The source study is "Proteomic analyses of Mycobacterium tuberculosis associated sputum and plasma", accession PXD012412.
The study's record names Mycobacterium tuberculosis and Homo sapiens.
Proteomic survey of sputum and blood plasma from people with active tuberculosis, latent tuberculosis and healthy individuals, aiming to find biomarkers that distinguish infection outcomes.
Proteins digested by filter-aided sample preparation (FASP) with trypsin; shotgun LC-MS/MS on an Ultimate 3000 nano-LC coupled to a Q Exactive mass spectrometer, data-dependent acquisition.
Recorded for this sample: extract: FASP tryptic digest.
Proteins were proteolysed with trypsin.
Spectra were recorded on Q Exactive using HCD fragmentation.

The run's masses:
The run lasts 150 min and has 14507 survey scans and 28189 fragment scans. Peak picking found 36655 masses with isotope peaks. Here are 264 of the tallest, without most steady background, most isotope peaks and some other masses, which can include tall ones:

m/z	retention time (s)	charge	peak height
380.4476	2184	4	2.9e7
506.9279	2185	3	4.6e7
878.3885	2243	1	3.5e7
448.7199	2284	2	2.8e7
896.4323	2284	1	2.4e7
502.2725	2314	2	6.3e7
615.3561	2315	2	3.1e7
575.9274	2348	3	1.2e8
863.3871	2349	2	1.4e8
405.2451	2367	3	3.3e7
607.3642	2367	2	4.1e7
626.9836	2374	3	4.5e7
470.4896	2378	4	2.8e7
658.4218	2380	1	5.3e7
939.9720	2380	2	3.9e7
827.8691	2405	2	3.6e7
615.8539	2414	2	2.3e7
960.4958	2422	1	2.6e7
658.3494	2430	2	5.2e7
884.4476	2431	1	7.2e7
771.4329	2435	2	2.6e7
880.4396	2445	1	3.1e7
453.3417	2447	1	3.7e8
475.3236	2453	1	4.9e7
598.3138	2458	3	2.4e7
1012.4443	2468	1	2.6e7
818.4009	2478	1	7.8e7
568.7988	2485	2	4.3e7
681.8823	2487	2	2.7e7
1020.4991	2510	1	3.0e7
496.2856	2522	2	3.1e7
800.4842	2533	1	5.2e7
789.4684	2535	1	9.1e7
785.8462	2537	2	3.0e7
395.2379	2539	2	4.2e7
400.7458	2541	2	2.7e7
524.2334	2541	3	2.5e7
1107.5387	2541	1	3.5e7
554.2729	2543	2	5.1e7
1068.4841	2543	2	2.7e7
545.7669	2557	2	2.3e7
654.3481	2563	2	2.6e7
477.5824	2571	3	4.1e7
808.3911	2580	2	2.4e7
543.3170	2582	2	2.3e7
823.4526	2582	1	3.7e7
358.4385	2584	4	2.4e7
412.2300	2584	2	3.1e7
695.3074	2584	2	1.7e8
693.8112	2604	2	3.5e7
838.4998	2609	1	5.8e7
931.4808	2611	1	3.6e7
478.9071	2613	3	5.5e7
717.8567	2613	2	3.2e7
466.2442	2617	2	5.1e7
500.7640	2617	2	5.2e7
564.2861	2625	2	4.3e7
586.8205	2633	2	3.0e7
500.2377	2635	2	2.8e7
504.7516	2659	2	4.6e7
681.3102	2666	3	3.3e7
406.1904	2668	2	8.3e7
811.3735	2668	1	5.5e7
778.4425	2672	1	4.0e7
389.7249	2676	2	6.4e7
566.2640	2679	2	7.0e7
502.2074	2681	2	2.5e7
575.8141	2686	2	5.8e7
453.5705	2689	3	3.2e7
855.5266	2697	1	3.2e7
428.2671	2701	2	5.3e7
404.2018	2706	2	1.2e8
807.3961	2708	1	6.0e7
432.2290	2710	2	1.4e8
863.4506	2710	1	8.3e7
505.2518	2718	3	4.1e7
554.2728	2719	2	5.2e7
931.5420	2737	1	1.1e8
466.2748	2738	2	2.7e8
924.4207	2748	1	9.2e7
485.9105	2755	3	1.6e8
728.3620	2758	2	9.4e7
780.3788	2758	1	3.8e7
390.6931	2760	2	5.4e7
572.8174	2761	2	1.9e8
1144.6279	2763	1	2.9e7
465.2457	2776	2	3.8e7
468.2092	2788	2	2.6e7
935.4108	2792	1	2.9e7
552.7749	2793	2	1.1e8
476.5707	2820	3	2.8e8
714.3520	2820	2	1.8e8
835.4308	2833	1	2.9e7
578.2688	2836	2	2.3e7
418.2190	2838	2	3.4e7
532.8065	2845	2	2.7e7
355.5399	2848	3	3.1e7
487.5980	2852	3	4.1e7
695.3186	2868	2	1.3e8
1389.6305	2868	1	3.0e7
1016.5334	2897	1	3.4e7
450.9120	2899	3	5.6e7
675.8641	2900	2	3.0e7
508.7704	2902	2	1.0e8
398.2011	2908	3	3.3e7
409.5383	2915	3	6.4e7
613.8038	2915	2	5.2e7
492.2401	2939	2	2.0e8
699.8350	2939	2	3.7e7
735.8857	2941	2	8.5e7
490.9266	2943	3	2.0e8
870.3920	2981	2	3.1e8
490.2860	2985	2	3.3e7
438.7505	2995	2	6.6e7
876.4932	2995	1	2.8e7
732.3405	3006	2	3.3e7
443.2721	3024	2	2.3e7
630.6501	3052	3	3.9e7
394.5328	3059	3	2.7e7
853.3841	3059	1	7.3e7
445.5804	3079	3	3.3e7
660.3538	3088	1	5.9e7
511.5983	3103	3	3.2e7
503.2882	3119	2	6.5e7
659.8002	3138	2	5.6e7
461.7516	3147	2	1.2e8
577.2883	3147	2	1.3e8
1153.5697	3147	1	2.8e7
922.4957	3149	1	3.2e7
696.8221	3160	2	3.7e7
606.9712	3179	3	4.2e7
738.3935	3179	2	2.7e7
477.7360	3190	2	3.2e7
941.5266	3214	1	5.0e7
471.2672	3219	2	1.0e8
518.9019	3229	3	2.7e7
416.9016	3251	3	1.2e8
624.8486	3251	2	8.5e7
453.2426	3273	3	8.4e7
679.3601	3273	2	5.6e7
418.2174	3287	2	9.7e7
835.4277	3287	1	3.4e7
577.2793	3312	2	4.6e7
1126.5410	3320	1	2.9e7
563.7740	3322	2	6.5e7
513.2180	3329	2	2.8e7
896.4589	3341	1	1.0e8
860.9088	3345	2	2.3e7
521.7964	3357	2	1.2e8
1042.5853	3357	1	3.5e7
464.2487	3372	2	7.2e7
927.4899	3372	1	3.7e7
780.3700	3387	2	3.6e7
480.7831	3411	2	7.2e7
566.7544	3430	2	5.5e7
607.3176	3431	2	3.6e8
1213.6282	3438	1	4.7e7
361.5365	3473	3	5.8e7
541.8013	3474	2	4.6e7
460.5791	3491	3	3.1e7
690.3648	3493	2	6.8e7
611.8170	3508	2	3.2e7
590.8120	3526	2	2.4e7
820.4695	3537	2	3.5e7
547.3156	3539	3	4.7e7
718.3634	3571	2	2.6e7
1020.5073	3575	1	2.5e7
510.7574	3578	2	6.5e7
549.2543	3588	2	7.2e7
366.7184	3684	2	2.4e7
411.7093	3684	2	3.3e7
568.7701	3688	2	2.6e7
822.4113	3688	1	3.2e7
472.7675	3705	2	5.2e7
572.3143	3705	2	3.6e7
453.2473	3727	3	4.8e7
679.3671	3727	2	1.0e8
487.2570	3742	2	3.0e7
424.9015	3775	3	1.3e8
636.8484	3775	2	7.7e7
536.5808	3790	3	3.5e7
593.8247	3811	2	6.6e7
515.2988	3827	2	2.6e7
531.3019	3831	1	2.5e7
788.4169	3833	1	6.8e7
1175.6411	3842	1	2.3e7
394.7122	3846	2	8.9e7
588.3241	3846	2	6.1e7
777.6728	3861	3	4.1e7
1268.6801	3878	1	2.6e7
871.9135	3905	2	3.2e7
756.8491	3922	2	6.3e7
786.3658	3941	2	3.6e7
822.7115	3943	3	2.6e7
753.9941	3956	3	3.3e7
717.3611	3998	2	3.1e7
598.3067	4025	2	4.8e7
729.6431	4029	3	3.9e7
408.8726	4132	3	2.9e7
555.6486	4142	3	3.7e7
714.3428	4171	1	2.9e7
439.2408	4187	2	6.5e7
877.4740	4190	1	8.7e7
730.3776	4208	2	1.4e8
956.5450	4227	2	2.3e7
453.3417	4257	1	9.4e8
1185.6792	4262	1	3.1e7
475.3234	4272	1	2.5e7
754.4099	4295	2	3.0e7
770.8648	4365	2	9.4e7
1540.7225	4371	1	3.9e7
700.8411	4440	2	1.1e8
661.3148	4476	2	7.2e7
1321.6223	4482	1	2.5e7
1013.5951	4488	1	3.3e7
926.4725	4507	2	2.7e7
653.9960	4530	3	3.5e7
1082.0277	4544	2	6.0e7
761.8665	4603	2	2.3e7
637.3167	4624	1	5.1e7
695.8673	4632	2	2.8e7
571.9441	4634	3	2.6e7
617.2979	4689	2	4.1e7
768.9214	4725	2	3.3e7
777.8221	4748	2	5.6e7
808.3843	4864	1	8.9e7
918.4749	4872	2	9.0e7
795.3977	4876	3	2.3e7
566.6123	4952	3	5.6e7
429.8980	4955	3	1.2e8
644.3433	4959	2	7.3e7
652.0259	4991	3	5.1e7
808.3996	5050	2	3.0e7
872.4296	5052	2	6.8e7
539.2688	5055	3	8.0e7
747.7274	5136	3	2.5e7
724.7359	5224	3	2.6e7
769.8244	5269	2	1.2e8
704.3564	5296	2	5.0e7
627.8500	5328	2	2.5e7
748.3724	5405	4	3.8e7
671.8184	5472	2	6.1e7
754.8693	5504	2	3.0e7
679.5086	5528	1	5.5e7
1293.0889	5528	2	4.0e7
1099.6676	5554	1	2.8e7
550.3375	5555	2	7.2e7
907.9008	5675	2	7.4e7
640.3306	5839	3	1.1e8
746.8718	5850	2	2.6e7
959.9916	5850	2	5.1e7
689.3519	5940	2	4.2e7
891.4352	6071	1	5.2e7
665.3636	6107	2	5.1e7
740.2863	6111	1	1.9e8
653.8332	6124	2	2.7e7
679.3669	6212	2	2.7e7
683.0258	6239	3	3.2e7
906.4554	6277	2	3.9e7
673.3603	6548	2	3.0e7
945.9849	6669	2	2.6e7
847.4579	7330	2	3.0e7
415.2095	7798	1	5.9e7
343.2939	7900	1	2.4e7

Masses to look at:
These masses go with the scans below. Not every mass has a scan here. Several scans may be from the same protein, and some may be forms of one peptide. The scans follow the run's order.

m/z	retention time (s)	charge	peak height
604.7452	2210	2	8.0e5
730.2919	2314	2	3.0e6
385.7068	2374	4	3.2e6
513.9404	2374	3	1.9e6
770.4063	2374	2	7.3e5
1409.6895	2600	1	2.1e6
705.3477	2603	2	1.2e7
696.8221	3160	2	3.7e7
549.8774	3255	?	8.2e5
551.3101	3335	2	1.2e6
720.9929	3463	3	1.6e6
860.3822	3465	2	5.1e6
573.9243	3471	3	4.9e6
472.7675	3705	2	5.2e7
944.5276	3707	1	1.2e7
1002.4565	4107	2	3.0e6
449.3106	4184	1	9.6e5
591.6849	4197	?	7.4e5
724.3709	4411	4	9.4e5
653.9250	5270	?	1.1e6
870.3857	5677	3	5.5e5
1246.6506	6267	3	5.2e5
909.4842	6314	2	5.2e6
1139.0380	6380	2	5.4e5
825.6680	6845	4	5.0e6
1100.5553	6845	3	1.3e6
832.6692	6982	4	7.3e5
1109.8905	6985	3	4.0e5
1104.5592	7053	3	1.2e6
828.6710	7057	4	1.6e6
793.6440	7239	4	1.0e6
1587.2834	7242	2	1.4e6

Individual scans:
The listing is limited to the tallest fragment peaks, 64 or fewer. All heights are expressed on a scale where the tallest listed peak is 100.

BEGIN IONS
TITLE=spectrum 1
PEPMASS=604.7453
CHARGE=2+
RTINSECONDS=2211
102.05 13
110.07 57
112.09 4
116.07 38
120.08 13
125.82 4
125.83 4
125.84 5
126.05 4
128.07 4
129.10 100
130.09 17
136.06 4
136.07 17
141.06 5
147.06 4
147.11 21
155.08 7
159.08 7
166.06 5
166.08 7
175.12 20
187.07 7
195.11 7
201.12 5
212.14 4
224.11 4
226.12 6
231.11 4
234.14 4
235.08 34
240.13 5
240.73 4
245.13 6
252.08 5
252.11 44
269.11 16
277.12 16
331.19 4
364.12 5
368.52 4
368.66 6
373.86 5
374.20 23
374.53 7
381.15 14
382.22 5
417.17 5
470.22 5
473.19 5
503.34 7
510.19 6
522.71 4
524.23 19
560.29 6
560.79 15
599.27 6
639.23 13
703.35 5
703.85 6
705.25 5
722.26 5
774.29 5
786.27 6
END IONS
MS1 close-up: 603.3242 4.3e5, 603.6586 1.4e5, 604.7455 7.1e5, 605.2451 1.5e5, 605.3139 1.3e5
Match: NHEEEM(ox)KEF
Probability correct: 99%
Annotation:
166.08	y(1)
252.11	b(2)
381.15	b(3)
510.19	b(4)
639.23	b(5)
786.27	b(6)
277.12	y(2)-H2O
235.08	b(2)-NH3
364.12	b(3)-NH3
224.11	a(2)
102.05	immonium E
110.07	immonium H
120.08	immonium F

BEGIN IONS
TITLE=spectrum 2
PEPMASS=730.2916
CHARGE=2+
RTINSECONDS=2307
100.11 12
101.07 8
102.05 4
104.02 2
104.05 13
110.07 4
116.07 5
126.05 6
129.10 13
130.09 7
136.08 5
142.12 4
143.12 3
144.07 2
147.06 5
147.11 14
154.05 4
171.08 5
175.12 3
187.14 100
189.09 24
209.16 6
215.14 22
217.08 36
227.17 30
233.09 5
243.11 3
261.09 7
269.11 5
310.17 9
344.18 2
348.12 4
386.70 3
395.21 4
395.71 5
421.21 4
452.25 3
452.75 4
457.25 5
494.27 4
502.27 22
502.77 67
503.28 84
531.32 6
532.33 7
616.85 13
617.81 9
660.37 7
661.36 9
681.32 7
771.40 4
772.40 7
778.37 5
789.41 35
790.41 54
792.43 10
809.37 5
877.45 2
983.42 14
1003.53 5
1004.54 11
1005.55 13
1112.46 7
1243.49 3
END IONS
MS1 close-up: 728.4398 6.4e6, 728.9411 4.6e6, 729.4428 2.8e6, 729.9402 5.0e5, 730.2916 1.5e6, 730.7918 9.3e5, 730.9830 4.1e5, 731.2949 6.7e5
Match: SEMEC(pam)QNQEYK
Probability correct: 90%
Annotation:
147.11	y(1)
310.17	y(2)
681.32	y(5)
809.37	y(6)
983.42	y(7)
1112.46	y(8)
217.08	b(2)
348.12	b(3)
129.10	y(1)-H2O
130.09	y(1)-NH3
421.21	y(3)-H2O
189.09	a(2)
101.07	immonium Q
102.05	immonium E
104.05	immonium M
136.08	immonium Y

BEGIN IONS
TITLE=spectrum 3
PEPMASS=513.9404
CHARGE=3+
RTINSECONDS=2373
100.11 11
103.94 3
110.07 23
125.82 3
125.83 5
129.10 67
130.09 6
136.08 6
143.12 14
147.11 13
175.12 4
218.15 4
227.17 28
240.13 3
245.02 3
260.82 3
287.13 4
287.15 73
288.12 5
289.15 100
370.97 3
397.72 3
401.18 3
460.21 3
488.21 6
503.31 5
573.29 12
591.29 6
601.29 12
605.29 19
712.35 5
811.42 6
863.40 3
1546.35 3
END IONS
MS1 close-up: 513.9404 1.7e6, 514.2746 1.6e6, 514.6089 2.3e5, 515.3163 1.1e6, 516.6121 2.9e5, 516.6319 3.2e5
Match: RDESLKVDEHLAK
Probability correct: 99%
Annotation:
147.11	y(1)
218.15	y(2)
712.35	y(6)
811.42	y(7)
401.18	b(3)
488.21	b(4)
601.29	b(5)
605.29	b(10)++
129.10	y(1)-H2O
130.09	y(1)-NH3
460.21	a(4)
573.29	a(5)
110.07	immonium H

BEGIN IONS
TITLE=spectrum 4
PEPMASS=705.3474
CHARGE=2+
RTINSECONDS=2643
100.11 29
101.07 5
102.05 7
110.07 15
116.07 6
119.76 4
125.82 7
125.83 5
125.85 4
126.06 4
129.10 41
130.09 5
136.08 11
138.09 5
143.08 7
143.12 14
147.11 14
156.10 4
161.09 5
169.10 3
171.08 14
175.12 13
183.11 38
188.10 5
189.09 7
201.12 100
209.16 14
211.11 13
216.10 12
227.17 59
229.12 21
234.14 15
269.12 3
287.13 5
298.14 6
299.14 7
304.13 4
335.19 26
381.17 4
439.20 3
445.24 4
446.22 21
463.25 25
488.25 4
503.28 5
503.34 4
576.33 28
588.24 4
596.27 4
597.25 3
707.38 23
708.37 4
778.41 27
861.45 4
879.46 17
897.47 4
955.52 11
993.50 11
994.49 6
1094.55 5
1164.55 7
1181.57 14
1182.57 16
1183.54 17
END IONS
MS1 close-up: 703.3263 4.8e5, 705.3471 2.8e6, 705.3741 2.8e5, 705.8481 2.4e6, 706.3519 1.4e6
Match: EVSTNTAMIQTSK
Probability correct: 99%
Annotation:
147.11	y(1)
234.14	y(2)
335.19	y(3)
463.25	y(4)
576.33	y(5)
707.38	y(6)
778.41	y(7)
879.46	y(8)
993.50	y(9)
1094.55	y(10)
1181.57	y(11)
229.12	b(2)
129.10	y(1)-H2O
130.09	y(1)-NH3
445.24	y(4)-H2O
446.22	y(4)-NH3
861.45	y(8)-H2O
488.25	y(9)-H2O++
1164.55	y(11)-NH3
211.11	b(2)-H2O
298.14	b(3)-H2O
102.05	a(1)
201.12	a(2)
161.09	int ST-CO
171.08	int ST-H2O
188.10	int TN-CO
189.09	int ST
216.10	int TN
269.12	int NTA-H2O
287.13	int NTA
304.13	int TAM
101.07	immonium Q
1182.57	y(11) isotope

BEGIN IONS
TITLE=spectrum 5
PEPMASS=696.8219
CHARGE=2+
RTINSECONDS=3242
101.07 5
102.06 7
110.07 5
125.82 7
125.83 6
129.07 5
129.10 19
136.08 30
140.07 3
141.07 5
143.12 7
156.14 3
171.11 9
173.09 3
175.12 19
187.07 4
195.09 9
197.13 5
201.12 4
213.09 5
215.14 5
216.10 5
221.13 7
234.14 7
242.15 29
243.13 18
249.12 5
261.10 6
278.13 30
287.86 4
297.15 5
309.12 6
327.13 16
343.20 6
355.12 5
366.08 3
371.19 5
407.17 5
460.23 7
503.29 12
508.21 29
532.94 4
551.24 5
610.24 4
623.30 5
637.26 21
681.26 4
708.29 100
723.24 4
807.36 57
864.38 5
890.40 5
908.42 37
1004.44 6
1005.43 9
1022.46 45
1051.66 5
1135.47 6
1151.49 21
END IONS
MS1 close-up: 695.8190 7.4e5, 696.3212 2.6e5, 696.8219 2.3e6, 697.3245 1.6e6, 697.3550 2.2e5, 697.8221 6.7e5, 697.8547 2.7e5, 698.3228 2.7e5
Match: AGLENTVAETECR
Probability correct: 99%
Annotation:
175.12	y(1)
278.13	y(2)
407.17	y(3)
508.21	y(4)
637.26	y(5)
708.29	y(6)
807.36	y(7)
908.42	y(8)
1022.46	y(9)
1151.49	y(10)
129.07	b(2)
242.15	b(3)
371.19	b(4)
261.10	y(2)-NH3
890.40	y(8)-H2O
1004.44	y(9)-H2O
1005.43	y(9)-NH3
101.07	a(2)
343.20	a(4)
143.12	int GL-CO
171.11	int GL
201.12	int TV
215.14	int LE-CO
216.10	int NT
243.13	int LE
102.06	immonium E

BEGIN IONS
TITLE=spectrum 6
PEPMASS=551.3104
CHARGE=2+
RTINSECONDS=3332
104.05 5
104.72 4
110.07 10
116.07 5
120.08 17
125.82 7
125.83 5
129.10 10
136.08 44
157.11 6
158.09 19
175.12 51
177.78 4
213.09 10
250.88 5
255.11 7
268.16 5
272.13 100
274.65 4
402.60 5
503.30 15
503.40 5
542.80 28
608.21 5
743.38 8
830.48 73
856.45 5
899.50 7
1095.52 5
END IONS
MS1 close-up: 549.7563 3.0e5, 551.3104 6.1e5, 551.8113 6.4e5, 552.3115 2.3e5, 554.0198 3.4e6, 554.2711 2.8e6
Match: RN(deam)GFPVALAR
Probability correct: 35%
Other candidates: something else - 65%
Annotation:
175.12	y(1)
830.48	y(8)
272.13	b(2)
743.38	b(7)
856.45	b(8)
157.11	y(1)-H2O
158.09	y(1)-NH3
255.11	b(2)-NH3
542.80	prec-NH3++
268.16	int PVA
120.08	immonium F

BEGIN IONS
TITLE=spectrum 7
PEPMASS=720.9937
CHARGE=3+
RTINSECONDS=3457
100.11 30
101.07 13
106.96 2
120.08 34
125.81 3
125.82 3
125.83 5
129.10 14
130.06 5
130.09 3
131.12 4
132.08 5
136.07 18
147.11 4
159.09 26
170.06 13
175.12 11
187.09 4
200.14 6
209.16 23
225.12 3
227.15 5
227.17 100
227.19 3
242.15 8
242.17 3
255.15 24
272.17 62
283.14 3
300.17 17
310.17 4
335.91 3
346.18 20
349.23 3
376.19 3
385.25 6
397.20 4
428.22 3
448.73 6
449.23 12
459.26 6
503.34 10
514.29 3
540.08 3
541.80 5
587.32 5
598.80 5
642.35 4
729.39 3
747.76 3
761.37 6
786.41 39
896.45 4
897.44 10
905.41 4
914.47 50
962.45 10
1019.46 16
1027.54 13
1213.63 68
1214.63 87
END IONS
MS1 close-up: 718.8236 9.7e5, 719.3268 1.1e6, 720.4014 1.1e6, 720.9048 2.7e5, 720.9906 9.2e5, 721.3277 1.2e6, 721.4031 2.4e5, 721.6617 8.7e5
Match: LQSSSASYGGGFGGGSC(pam)QLGGGR
Probability correct: 40%
Other candidates: something else - 60%
Annotation:
175.12	y(1)
346.18	y(4)
459.26	y(5)
587.32	y(6)
761.37	y(7)
905.41	y(9)
962.45	y(10)
1019.46	y(11)
242.15	b(2)
225.12	b(2)-NH3
101.07	immonium Q
120.08	immonium F
136.07	immonium Y

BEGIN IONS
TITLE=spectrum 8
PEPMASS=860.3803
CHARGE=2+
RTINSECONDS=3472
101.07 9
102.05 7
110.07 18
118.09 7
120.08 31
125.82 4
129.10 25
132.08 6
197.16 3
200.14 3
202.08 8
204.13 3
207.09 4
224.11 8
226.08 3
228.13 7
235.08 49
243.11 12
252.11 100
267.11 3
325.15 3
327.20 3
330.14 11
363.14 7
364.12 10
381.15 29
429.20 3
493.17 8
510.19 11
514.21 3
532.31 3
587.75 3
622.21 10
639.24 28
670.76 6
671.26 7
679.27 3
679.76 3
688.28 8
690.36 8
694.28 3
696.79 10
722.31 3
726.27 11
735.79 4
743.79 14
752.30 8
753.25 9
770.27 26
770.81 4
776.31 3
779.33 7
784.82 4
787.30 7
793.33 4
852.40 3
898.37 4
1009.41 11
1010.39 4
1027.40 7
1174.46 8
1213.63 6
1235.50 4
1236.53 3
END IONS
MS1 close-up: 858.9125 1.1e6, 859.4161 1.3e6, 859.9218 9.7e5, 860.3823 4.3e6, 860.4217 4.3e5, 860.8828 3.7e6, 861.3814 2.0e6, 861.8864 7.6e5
Against scan 1, this peptide measures about 511.27 Da heavier. Shared peaks include that scan's b(2), b(3), b(4) and b(5).
Match: NHEEEMKEFSNQVV
Probability correct: 99%
Annotation:
118.09	y(1)
252.11	b(2)
381.15	b(3)
510.19	b(4)
639.24	b(5)
770.27	b(6)
898.37	b(7)
1027.40	b(8)
514.21	b(8)++
1174.46	b(9)
587.75	b(9)++
688.28	b(11)++
752.30	b(12)++
327.20	y(3)-H2O
235.08	b(2)-NH3
363.14	b(3)-H2O
364.12	b(3)-NH3
493.17	b(4)-NH3
622.21	b(5)-NH3
753.25	b(6)-NH3
1009.41	b(8)-H2O
1010.39	b(8)-NH3
679.27	b(11)-H2O++
679.76	b(11)-NH3++
743.79	b(12)-NH3++
793.33	b(13)-NH3++
224.11	a(2)
200.14	int QV-CO
202.08	int SN
228.13	int QV
243.11	int NQ
267.11	int HE
330.14	int SNQ
429.20	int SNQV
101.07	immonium Q
102.05	immonium E
110.07	immonium H
120.08	immonium F

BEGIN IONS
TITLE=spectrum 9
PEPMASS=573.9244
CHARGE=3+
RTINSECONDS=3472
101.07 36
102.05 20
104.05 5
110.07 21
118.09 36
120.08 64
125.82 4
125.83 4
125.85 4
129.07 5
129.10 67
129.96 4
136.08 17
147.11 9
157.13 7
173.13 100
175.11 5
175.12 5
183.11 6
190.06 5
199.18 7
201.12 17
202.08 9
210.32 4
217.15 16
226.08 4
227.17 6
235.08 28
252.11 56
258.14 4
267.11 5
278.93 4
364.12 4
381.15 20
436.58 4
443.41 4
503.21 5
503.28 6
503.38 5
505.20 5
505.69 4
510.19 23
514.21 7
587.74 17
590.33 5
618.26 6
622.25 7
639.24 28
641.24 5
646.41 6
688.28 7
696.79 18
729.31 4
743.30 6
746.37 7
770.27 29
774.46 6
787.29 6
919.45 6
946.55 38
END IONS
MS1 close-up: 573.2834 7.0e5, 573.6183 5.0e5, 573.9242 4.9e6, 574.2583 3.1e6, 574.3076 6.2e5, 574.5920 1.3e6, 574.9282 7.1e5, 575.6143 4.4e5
The same neutral mass as scan 8, at another charge and at about the same time. The peaks in common include that scan's b(3), b(4), b(5), b(6), b(8)++, b(9)++, b(11)++ and y(1).
Match: NHEEEMKEFSNQVV
Probability correct: 99%
Annotation:
118.09	y(1)
217.15	y(2)
252.11	b(2)
381.15	b(3)
510.19	b(4)
639.24	b(5)
770.27	b(6)
514.21	b(8)++
587.74	b(9)++
688.28	b(11)++
235.08	b(2)-NH3
364.12	b(3)-NH3
505.20	b(8)-H2O++
505.69	b(8)-NH3++
622.25	b(10)-H2O++
743.30	b(12)-H2O++
202.08	int SN
258.14	int KE
267.11	int HE
101.07	immonium Q
102.05	immonium E
104.05	immonium M
110.07	immonium H
120.08	immonium F

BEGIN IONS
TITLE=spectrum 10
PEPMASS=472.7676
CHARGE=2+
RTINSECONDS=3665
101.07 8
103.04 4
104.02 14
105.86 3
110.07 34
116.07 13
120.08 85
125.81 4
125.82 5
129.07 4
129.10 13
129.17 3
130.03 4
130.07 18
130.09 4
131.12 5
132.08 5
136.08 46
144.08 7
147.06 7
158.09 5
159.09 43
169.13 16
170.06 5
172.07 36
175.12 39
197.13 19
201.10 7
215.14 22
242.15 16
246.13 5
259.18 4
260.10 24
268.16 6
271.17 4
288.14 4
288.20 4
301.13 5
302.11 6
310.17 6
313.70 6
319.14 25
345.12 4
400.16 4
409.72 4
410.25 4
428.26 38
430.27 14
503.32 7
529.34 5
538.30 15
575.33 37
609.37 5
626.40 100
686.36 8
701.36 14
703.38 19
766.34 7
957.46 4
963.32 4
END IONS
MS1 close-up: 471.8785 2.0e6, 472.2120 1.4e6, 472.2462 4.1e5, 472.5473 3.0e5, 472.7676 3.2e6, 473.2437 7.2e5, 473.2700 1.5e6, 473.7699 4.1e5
Match: NGFPVALAR
Probability correct: 95%
Annotation:
175.12	y(1)
430.27	y(4)
529.34	y(5)
626.40	y(6)
313.70	y(6)++
172.07	b(2)
319.14	b(3)
158.09	y(1)-NH3
609.37	y(6)-NH3
301.13	b(3)-H2O
302.11	b(3)-NH3
144.08	a(2)
268.16	int PVA
120.08	immonium F

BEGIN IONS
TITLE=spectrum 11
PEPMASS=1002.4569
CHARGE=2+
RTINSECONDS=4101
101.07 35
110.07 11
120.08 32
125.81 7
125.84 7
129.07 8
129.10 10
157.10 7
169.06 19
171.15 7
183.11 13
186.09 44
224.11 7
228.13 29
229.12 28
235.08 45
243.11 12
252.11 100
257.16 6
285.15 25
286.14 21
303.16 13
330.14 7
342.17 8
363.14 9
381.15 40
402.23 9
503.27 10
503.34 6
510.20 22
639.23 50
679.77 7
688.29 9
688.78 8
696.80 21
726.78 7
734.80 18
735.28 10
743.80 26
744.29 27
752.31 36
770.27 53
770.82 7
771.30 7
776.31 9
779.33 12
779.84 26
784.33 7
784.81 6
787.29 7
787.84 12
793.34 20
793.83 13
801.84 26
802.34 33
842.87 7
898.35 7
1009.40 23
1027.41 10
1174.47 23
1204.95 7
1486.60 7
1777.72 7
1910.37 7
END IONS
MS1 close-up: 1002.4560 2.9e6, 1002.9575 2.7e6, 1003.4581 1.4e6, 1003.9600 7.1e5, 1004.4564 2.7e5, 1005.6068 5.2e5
Compared with scan 9, this peptide measures about 284.15 Da heavier. Recurring here: scan 9's b(2), b(3), b(4), b(5), b(6) and b(11)++. Shifted by that mass: that scan's y(1) to 402.23 (y(4) here).
Match: NHEEEMKEFSNQVVGQV
Probability correct: 99%
Annotation:
303.16	y(3)
402.23	y(4)
252.11	b(2)
381.15	b(3)
510.20	b(4)
639.23	b(5)
770.27	b(6)
1027.41	b(8)
1174.47	b(9)
688.29	b(11)++
752.31	b(12)++
801.84	b(13)++
228.13	y(2)-H2O
229.12	y(2)-NH3
285.15	y(3)-H2O
286.14	y(3)-NH3
235.08	b(2)-NH3
363.14	b(3)-H2O
1009.40	b(8)-H2O
679.77	b(11)-NH3++
1486.60	b(12)-NH3
743.80	b(12)-NH3++
793.34	b(13)-NH3++
842.87	b(14)-NH3++
224.11	a(2)
129.10	int VG-CO
157.10	int VG
186.09	int GQ
243.11	int NQ
330.14	int SNQ
342.17	int NQV
101.07	immonium Q
110.07	immonium H
120.08	immonium F
744.29	b(12)-NH3++ isotope
802.34	b(13)++ isotope

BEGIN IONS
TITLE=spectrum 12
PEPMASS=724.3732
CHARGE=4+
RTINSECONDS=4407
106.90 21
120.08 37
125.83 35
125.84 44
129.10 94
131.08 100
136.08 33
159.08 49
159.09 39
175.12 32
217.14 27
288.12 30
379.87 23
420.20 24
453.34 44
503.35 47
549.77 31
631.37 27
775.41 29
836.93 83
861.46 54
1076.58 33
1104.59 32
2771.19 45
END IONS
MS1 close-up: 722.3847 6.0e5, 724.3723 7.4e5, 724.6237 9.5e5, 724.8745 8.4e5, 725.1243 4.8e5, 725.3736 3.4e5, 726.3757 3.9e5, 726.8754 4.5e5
Match: SAELNKEVSTNTAMIQTSKTEITELR
Probability correct: 90%
Annotation:
175.12	y(1)
631.37	y(5)
861.46	y(7)
1076.58	y(9)
775.41	y(13)++
159.08	b(2)
288.12	b(3)
131.08	a(2)

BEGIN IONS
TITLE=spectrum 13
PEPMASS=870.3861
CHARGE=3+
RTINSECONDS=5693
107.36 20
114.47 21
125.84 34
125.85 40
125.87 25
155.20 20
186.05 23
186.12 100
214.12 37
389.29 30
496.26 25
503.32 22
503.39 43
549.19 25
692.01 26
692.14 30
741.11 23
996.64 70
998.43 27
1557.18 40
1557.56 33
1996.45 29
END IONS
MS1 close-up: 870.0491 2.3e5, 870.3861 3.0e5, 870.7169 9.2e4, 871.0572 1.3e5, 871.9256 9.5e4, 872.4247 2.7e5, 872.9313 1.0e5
Match: unknown

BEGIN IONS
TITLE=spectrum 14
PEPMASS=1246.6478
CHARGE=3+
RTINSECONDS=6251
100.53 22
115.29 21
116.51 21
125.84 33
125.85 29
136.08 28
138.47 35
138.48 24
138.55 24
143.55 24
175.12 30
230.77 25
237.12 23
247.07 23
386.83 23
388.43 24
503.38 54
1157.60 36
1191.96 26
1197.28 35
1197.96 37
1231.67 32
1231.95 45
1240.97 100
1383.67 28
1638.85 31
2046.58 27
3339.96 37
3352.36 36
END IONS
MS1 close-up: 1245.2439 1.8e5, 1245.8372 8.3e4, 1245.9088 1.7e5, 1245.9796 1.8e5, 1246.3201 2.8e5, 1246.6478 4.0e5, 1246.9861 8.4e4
Match: no confident match

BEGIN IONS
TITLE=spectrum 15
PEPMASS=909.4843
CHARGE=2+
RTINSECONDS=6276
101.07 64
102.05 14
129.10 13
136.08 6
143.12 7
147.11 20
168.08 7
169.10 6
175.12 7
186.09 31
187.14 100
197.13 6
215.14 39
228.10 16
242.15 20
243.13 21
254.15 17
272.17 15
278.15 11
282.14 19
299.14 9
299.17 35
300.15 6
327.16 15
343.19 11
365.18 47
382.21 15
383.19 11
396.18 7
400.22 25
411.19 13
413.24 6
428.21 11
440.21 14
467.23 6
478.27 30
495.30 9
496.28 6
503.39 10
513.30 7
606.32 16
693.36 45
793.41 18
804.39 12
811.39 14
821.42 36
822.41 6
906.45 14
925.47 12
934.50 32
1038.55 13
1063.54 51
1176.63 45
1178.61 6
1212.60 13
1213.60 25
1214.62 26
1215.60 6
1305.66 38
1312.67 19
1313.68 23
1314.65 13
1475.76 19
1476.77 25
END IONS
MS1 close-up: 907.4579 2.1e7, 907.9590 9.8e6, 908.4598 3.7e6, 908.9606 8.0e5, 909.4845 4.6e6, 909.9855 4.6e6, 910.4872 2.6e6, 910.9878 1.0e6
Match: TLQGLEIELQSQLSMK
Probability correct: 50%
Other candidates: TIQGLEIELQSQLSMK - 50%
The sequence fits with Ile and with Leu.
Annotation (top candidate):
147.11	y(1)
278.15	y(2)
365.18	y(3)
478.27	y(4)
606.32	y(5)
693.36	y(6)
821.42	y(7)
934.50	y(8)
1063.54	y(9)
1176.63	y(10)
1305.66	y(11)
1475.76	y(13)
215.14	b(2)
343.19	b(3)
400.22	b(4)
513.30	b(5)
129.10	y(1)-H2O
804.39	y(7)-NH3
793.41	y(14)-H2O++
197.13	b(2)-H2O
382.21	b(4)-H2O
383.19	b(4)-NH3
495.30	b(5)-H2O
496.28	b(5)-NH3
187.14	a(2)
186.09	int QG
242.15	int LQ
243.13	int LE
282.14	int GLE-H2O
299.17	int LQG
300.15	int GLE
413.24	int GLEI
428.21	int QGLE
101.07	immonium Q
102.05	immonium E
1476.77	y(13) isotope

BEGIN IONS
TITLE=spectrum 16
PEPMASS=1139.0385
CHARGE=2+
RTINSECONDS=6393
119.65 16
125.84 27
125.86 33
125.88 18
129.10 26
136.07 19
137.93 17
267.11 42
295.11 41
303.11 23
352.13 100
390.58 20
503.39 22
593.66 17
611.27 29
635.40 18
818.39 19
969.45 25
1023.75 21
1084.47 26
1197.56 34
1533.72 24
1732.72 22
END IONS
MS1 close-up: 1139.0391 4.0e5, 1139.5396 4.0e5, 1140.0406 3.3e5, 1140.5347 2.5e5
Match: MYGISLCQAILDETKGDYEK
Probability correct: 90%
Annotation:
611.27	y(5)
969.45	y(8)
1084.47	y(9)
1197.56	y(10)
295.11	b(2)
352.13	b(3)
129.10	y(1)-H2O
267.11	a(2)
303.11	int CQA
136.07	immonium Y

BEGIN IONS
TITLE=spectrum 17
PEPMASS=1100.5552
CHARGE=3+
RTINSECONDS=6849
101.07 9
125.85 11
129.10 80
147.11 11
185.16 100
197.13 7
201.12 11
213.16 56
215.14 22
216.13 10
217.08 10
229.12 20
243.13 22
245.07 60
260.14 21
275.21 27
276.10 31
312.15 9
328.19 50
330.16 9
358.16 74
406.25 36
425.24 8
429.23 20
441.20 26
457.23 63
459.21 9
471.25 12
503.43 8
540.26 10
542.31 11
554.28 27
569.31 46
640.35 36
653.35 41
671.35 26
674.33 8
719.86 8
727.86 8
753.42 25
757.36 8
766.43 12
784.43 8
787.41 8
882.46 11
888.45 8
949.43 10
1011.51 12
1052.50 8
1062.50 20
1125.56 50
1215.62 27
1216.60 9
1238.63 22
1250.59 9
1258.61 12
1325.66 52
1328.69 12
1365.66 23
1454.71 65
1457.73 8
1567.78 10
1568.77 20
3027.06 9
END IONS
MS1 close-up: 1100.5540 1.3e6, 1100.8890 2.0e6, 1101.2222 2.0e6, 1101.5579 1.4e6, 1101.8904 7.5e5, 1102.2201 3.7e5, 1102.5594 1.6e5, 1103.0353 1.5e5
Match: VLDELTLSKTDLEM(ox)QIESLNEELAYMKK
Probability correct: 99%
Annotation:
147.11	y(1)
275.21	y(2)
406.25	y(3)
569.31	y(4)
640.35	y(5)
753.42	y(6)
882.46	y(7)
1011.51	y(8)
1125.56	y(9)
1238.63	y(10)
1325.66	y(11)
1454.71	y(12)
727.86	y(12)++
1567.78	y(13)
1258.61	y(21)++
1365.66	y(23)++
213.16	b(2)
328.19	b(3)
457.23	b(4)
671.35	b(6)
784.43	b(7)
129.10	y(1)-H2O
554.28	y(9)-H2O++
653.35	b(6)-H2O
766.43	b(7)-H2O
1568.77	b(27)-NH3++
185.16	a(2)
429.23	a(4)
197.13	int LT-H2O
201.12	int LS
215.14	int LT
216.13	int SK
217.08	int TD
229.12	int LD
243.13	int EL
245.07	int DE
260.14	int MK
276.10	int M(ox)Q
358.16	int LDE
459.21	int DELT
101.07	immonium Q

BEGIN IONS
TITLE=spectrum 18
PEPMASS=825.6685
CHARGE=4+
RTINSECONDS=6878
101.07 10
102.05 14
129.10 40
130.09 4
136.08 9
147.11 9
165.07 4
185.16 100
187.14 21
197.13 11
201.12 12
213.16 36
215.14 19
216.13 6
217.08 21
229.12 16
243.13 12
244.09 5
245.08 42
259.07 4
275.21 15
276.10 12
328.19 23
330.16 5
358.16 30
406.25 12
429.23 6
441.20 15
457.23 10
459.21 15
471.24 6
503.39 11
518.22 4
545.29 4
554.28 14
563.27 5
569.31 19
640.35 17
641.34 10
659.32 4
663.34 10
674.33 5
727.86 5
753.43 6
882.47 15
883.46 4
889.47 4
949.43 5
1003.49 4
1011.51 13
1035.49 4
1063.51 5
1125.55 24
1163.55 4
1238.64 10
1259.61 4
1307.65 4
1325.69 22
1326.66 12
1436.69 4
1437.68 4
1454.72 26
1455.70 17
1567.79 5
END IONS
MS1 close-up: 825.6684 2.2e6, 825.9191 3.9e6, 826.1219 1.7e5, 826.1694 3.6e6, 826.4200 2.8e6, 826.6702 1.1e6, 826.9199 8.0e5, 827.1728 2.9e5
The same neutral mass as scan 17, in a different charge state and at about the same time. The peaks in common include that scan's y(7), y(8), y(9), y(10), y(11), y(12), y(12)++ and y(13).
Match: VLDELTLSKTDLEM(ox)QIESLNEELAYMKK
Probability correct: 99%
Annotation:
147.11	y(1)
275.21	y(2)
406.25	y(3)
569.31	y(4)
640.35	y(5)
753.43	y(6)
882.47	y(7)
1011.51	y(8)
1125.55	y(9)
563.27	y(9)++
1238.64	y(10)
1325.69	y(11)
663.34	y(11)++
1454.72	y(12)
727.86	y(12)++
1567.79	y(13)
213.16	b(2)
328.19	b(3)
457.23	b(4)
129.10	y(1)-H2O
130.09	y(1)-NH3
554.28	y(9)-H2O++
1307.65	y(11)-H2O
1436.69	y(12)-H2O
1437.68	y(12)-NH3
185.16	a(2)
429.23	a(4)
187.14	int LT-CO
197.13	int LT-H2O
201.12	int LS
215.14	int LT
216.13	int SK
217.08	int TD
229.12	int LD
243.13	int EL
244.09	int NE
245.08	int DE
276.10	int M(ox)Q
330.16	int TDL
358.16	int LDE
459.21	int DELT
471.24	int LDEL
518.22	int LEM(ox)Q
101.07	immonium Q
102.05	immonium E
136.08	immonium Y

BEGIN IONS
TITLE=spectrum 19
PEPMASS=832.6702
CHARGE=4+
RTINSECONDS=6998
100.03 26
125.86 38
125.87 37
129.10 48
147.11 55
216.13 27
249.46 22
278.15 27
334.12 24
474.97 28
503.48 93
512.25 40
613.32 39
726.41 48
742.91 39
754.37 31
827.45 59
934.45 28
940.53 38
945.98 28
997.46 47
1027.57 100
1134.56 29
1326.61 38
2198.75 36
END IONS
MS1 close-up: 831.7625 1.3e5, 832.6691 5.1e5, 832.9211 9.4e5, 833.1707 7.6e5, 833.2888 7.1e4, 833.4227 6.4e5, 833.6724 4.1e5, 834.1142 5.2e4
Match: RVLDELTLSKTDLEM(ox)QIESLNEELAYMK
Probability correct: 90%
Annotation:
147.11	y(1)
278.15	y(2)
512.25	y(4)
754.37	y(6)
997.46	y(8)
1326.61	y(11)
613.32	b(5)
726.41	b(6)
827.45	b(7)
940.53	b(8)
1027.57	b(9)
742.91	b(13)++
129.10	y(1)-H2O

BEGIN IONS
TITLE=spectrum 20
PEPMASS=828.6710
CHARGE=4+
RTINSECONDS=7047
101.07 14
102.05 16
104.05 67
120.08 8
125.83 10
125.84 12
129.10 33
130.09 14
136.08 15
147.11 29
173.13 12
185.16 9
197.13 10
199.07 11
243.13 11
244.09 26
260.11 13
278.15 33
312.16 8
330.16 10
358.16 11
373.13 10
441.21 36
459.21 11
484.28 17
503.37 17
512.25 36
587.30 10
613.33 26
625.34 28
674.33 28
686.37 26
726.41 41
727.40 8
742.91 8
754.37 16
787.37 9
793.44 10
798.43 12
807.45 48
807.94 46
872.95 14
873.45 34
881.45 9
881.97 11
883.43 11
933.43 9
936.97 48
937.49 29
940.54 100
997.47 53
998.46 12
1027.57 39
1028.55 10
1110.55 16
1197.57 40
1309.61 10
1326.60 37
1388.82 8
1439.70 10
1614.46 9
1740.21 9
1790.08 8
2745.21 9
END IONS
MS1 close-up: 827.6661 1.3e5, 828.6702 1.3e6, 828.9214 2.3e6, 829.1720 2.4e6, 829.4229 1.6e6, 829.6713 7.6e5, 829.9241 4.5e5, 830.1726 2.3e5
Compared with scan 19, the neutral mass is about 16.00 Da lighter. Recurring here: that scan's b(9), b(13)++, y(1), y(2), y(4), y(6), y(8) and y(11).
Match: RVLDELTLSKTDLEMQIESLNEELAYMK
Probability correct: 99%
Annotation:
147.11	y(1)
278.15	y(2)
441.21	y(3)
512.25	y(4)
625.34	y(5)
754.37	y(6)
883.43	y(7)
997.47	y(8)
1110.55	y(9)
1197.57	y(10)
1326.60	y(11)
1439.70	y(12)
484.28	b(4)
613.33	b(5)
726.41	b(6)
940.54	b(8)
1027.57	b(9)
686.37	b(12)++
742.91	b(13)++
807.45	b(14)++
872.95	b(15)++
936.97	b(16)++
129.10	y(1)-H2O
130.09	y(1)-NH3
1309.61	y(11)-NH3
120.08	b(2)-NH3++
798.43	b(14)-H2O++
243.13	int EL
244.09	int NE
260.11	int MQ
312.16	int TDL-H2O
330.16	int TDL
358.16	int LDE
373.13	int NEE
101.07	immonium Q
102.05	immonium E
104.05	immonium M
136.08	immonium Y

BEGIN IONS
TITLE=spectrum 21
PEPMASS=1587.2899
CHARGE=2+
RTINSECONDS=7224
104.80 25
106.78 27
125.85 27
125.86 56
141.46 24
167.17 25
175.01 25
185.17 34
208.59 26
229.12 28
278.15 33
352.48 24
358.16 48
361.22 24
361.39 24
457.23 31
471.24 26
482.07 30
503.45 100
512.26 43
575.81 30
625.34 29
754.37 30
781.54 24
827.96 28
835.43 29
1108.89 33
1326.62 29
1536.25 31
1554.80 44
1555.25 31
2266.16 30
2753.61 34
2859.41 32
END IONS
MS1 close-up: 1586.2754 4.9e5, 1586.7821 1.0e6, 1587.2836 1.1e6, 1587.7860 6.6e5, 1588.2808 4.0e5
Match: VLDELTLSKTDLEM(ox)QIESLNEELAYMK via the M+2 peak
Probability correct: 60%
Other candidates: something else - 40%
Annotation:
278.15	y(2)
512.26	y(4)
625.34	y(5)
754.37	y(6)
1326.62	y(11)
457.23	b(4)
185.17	a(2)
471.24	int LDEL

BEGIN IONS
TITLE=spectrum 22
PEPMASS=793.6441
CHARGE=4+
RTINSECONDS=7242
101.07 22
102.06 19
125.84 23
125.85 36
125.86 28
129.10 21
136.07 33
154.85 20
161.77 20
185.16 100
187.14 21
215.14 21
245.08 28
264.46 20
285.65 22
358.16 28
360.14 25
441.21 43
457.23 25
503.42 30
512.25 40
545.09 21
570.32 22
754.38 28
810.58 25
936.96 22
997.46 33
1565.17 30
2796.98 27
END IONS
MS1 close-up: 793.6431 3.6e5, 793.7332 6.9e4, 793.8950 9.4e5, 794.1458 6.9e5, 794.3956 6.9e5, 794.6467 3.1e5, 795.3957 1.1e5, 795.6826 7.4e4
Relative to scan 17, this peptide measures about 128.10 Da lighter. Recurring here: that scan's b(4). Shifted by that mass: scan 17's y(4) to 441.21 (y(3) here), y(5) to 512.25 (y(4) here), y(7) to 754.38 (y(6) here), y(9) to 997.46 (y(8) here).
Match: VLDELTLSKTDLEM(ox)QIESLNEELAYMK
Probability correct: 60%
Other candidates: something else - 40%
Annotation:
441.21	y(3)
512.25	y(4)
754.38	y(6)
997.46	y(8)
457.23	b(4)
570.32	b(5)
129.10	y(1)-H2O
185.16	a(2)
358.16	int LDE
101.07	immonium Q
102.06	immonium E
136.07	immonium Y

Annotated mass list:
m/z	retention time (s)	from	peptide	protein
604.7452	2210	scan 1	NHEEEM(ox)KEF	KRT13 (or a close relative), a contaminant
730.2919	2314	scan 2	SEMEC(pam)QNQEYK	KRT13 (or a close relative), a contaminant
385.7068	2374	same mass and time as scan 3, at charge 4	RDESLKVDEHLAK	ANXA3
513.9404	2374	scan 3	RDESLKVDEHLAK	ANXA3
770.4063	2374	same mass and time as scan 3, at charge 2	RDESLKVDEHLAK	ANXA3
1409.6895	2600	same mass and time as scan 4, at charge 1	EVSTNTAMIQTSK	KRT13 (or a close relative), a contaminant
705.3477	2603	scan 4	EVSTNTAMIQTSK	KRT13 (or a close relative), a contaminant
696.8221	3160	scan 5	AGLENTVAETECR	KRT13 (or a close relative), a contaminant
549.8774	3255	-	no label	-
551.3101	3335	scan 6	RN(deam)GFPVALAR (only a guess)	MPO, if the peptide is right
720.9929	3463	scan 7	LQSSSASYGGGFGGGSC(pam)QLGGGR (only a guess)	KRT13 (or a close relative), a contaminant, if the peptide is right
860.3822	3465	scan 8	NHEEEMKEFSNQVV	KRT13 (or a close relative), a contaminant
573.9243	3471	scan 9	NHEEEMKEFSNQVV	KRT13 (or a close relative), a contaminant
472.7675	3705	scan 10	NGFPVALAR	MPO
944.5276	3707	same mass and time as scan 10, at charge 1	NGFPVALAR	MPO
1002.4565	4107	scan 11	NHEEEMKEFSNQVVGQV	KRT13 (or a close relative), a contaminant
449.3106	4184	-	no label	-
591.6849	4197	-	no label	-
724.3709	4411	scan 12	SAELNKEVSTNTAMIQTSKTEITELR	KRT13 (or a close relative), a contaminant
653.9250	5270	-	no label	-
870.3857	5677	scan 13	no label	-
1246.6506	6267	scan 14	no label	-
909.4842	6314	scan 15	TLQGLEIELQSQLSMK (I or L uncertain)	KRT13 (or a close relative), a contaminant
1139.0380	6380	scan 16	MYGISLCQAILDETKGDYEK	ANXA1
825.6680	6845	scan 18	VLDELTLSKTDLEM(ox)QIESLNEELAYMKK	KRT13 (or a close relative), a contaminant
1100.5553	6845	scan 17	VLDELTLSKTDLEM(ox)QIESLNEELAYMKK	KRT13 (or a close relative), a contaminant
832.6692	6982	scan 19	RVLDELTLSKTDLEM(ox)QIESLNEELAYMK	KRT13 (or a close relative), a contaminant
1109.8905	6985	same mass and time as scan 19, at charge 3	RVLDELTLSKTDLEM(ox)QIESLNEELAYMK	KRT13 (or a close relative), a contaminant
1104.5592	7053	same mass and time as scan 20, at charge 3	RVLDELTLSKTDLEMQIESLNEELAYMK	KRT13 (or a close relative), a contaminant
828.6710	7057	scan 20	RVLDELTLSKTDLEMQIESLNEELAYMK	KRT13 (or a close relative), a contaminant
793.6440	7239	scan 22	VLDELTLSKTDLEM(ox)QIESLNEELAYMK (uncertain)	KRT13 (or a close relative), a contaminant, if the peptide is right
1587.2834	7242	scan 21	VLDELTLSKTDLEM(ox)QIESLNEELAYMK via the M+2 peak (uncertain)	KRT13 (or a close relative), a contaminant, if the peptide is right

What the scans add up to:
- Scans 1, 2, 4, 5, 8, 9, 11, 12, 15, 17, 18, 19 and 20: 10 peptides of Keratin, type I cytoskeletal 13 (KRT13, P13646), a common contaminant. These scans cover residues 213-258, 300-325, 327-355 and 379-389 of its 458 residues. 2 of the peptides could also come from a close relative. Scans 7, 21 and 22 may belong here too.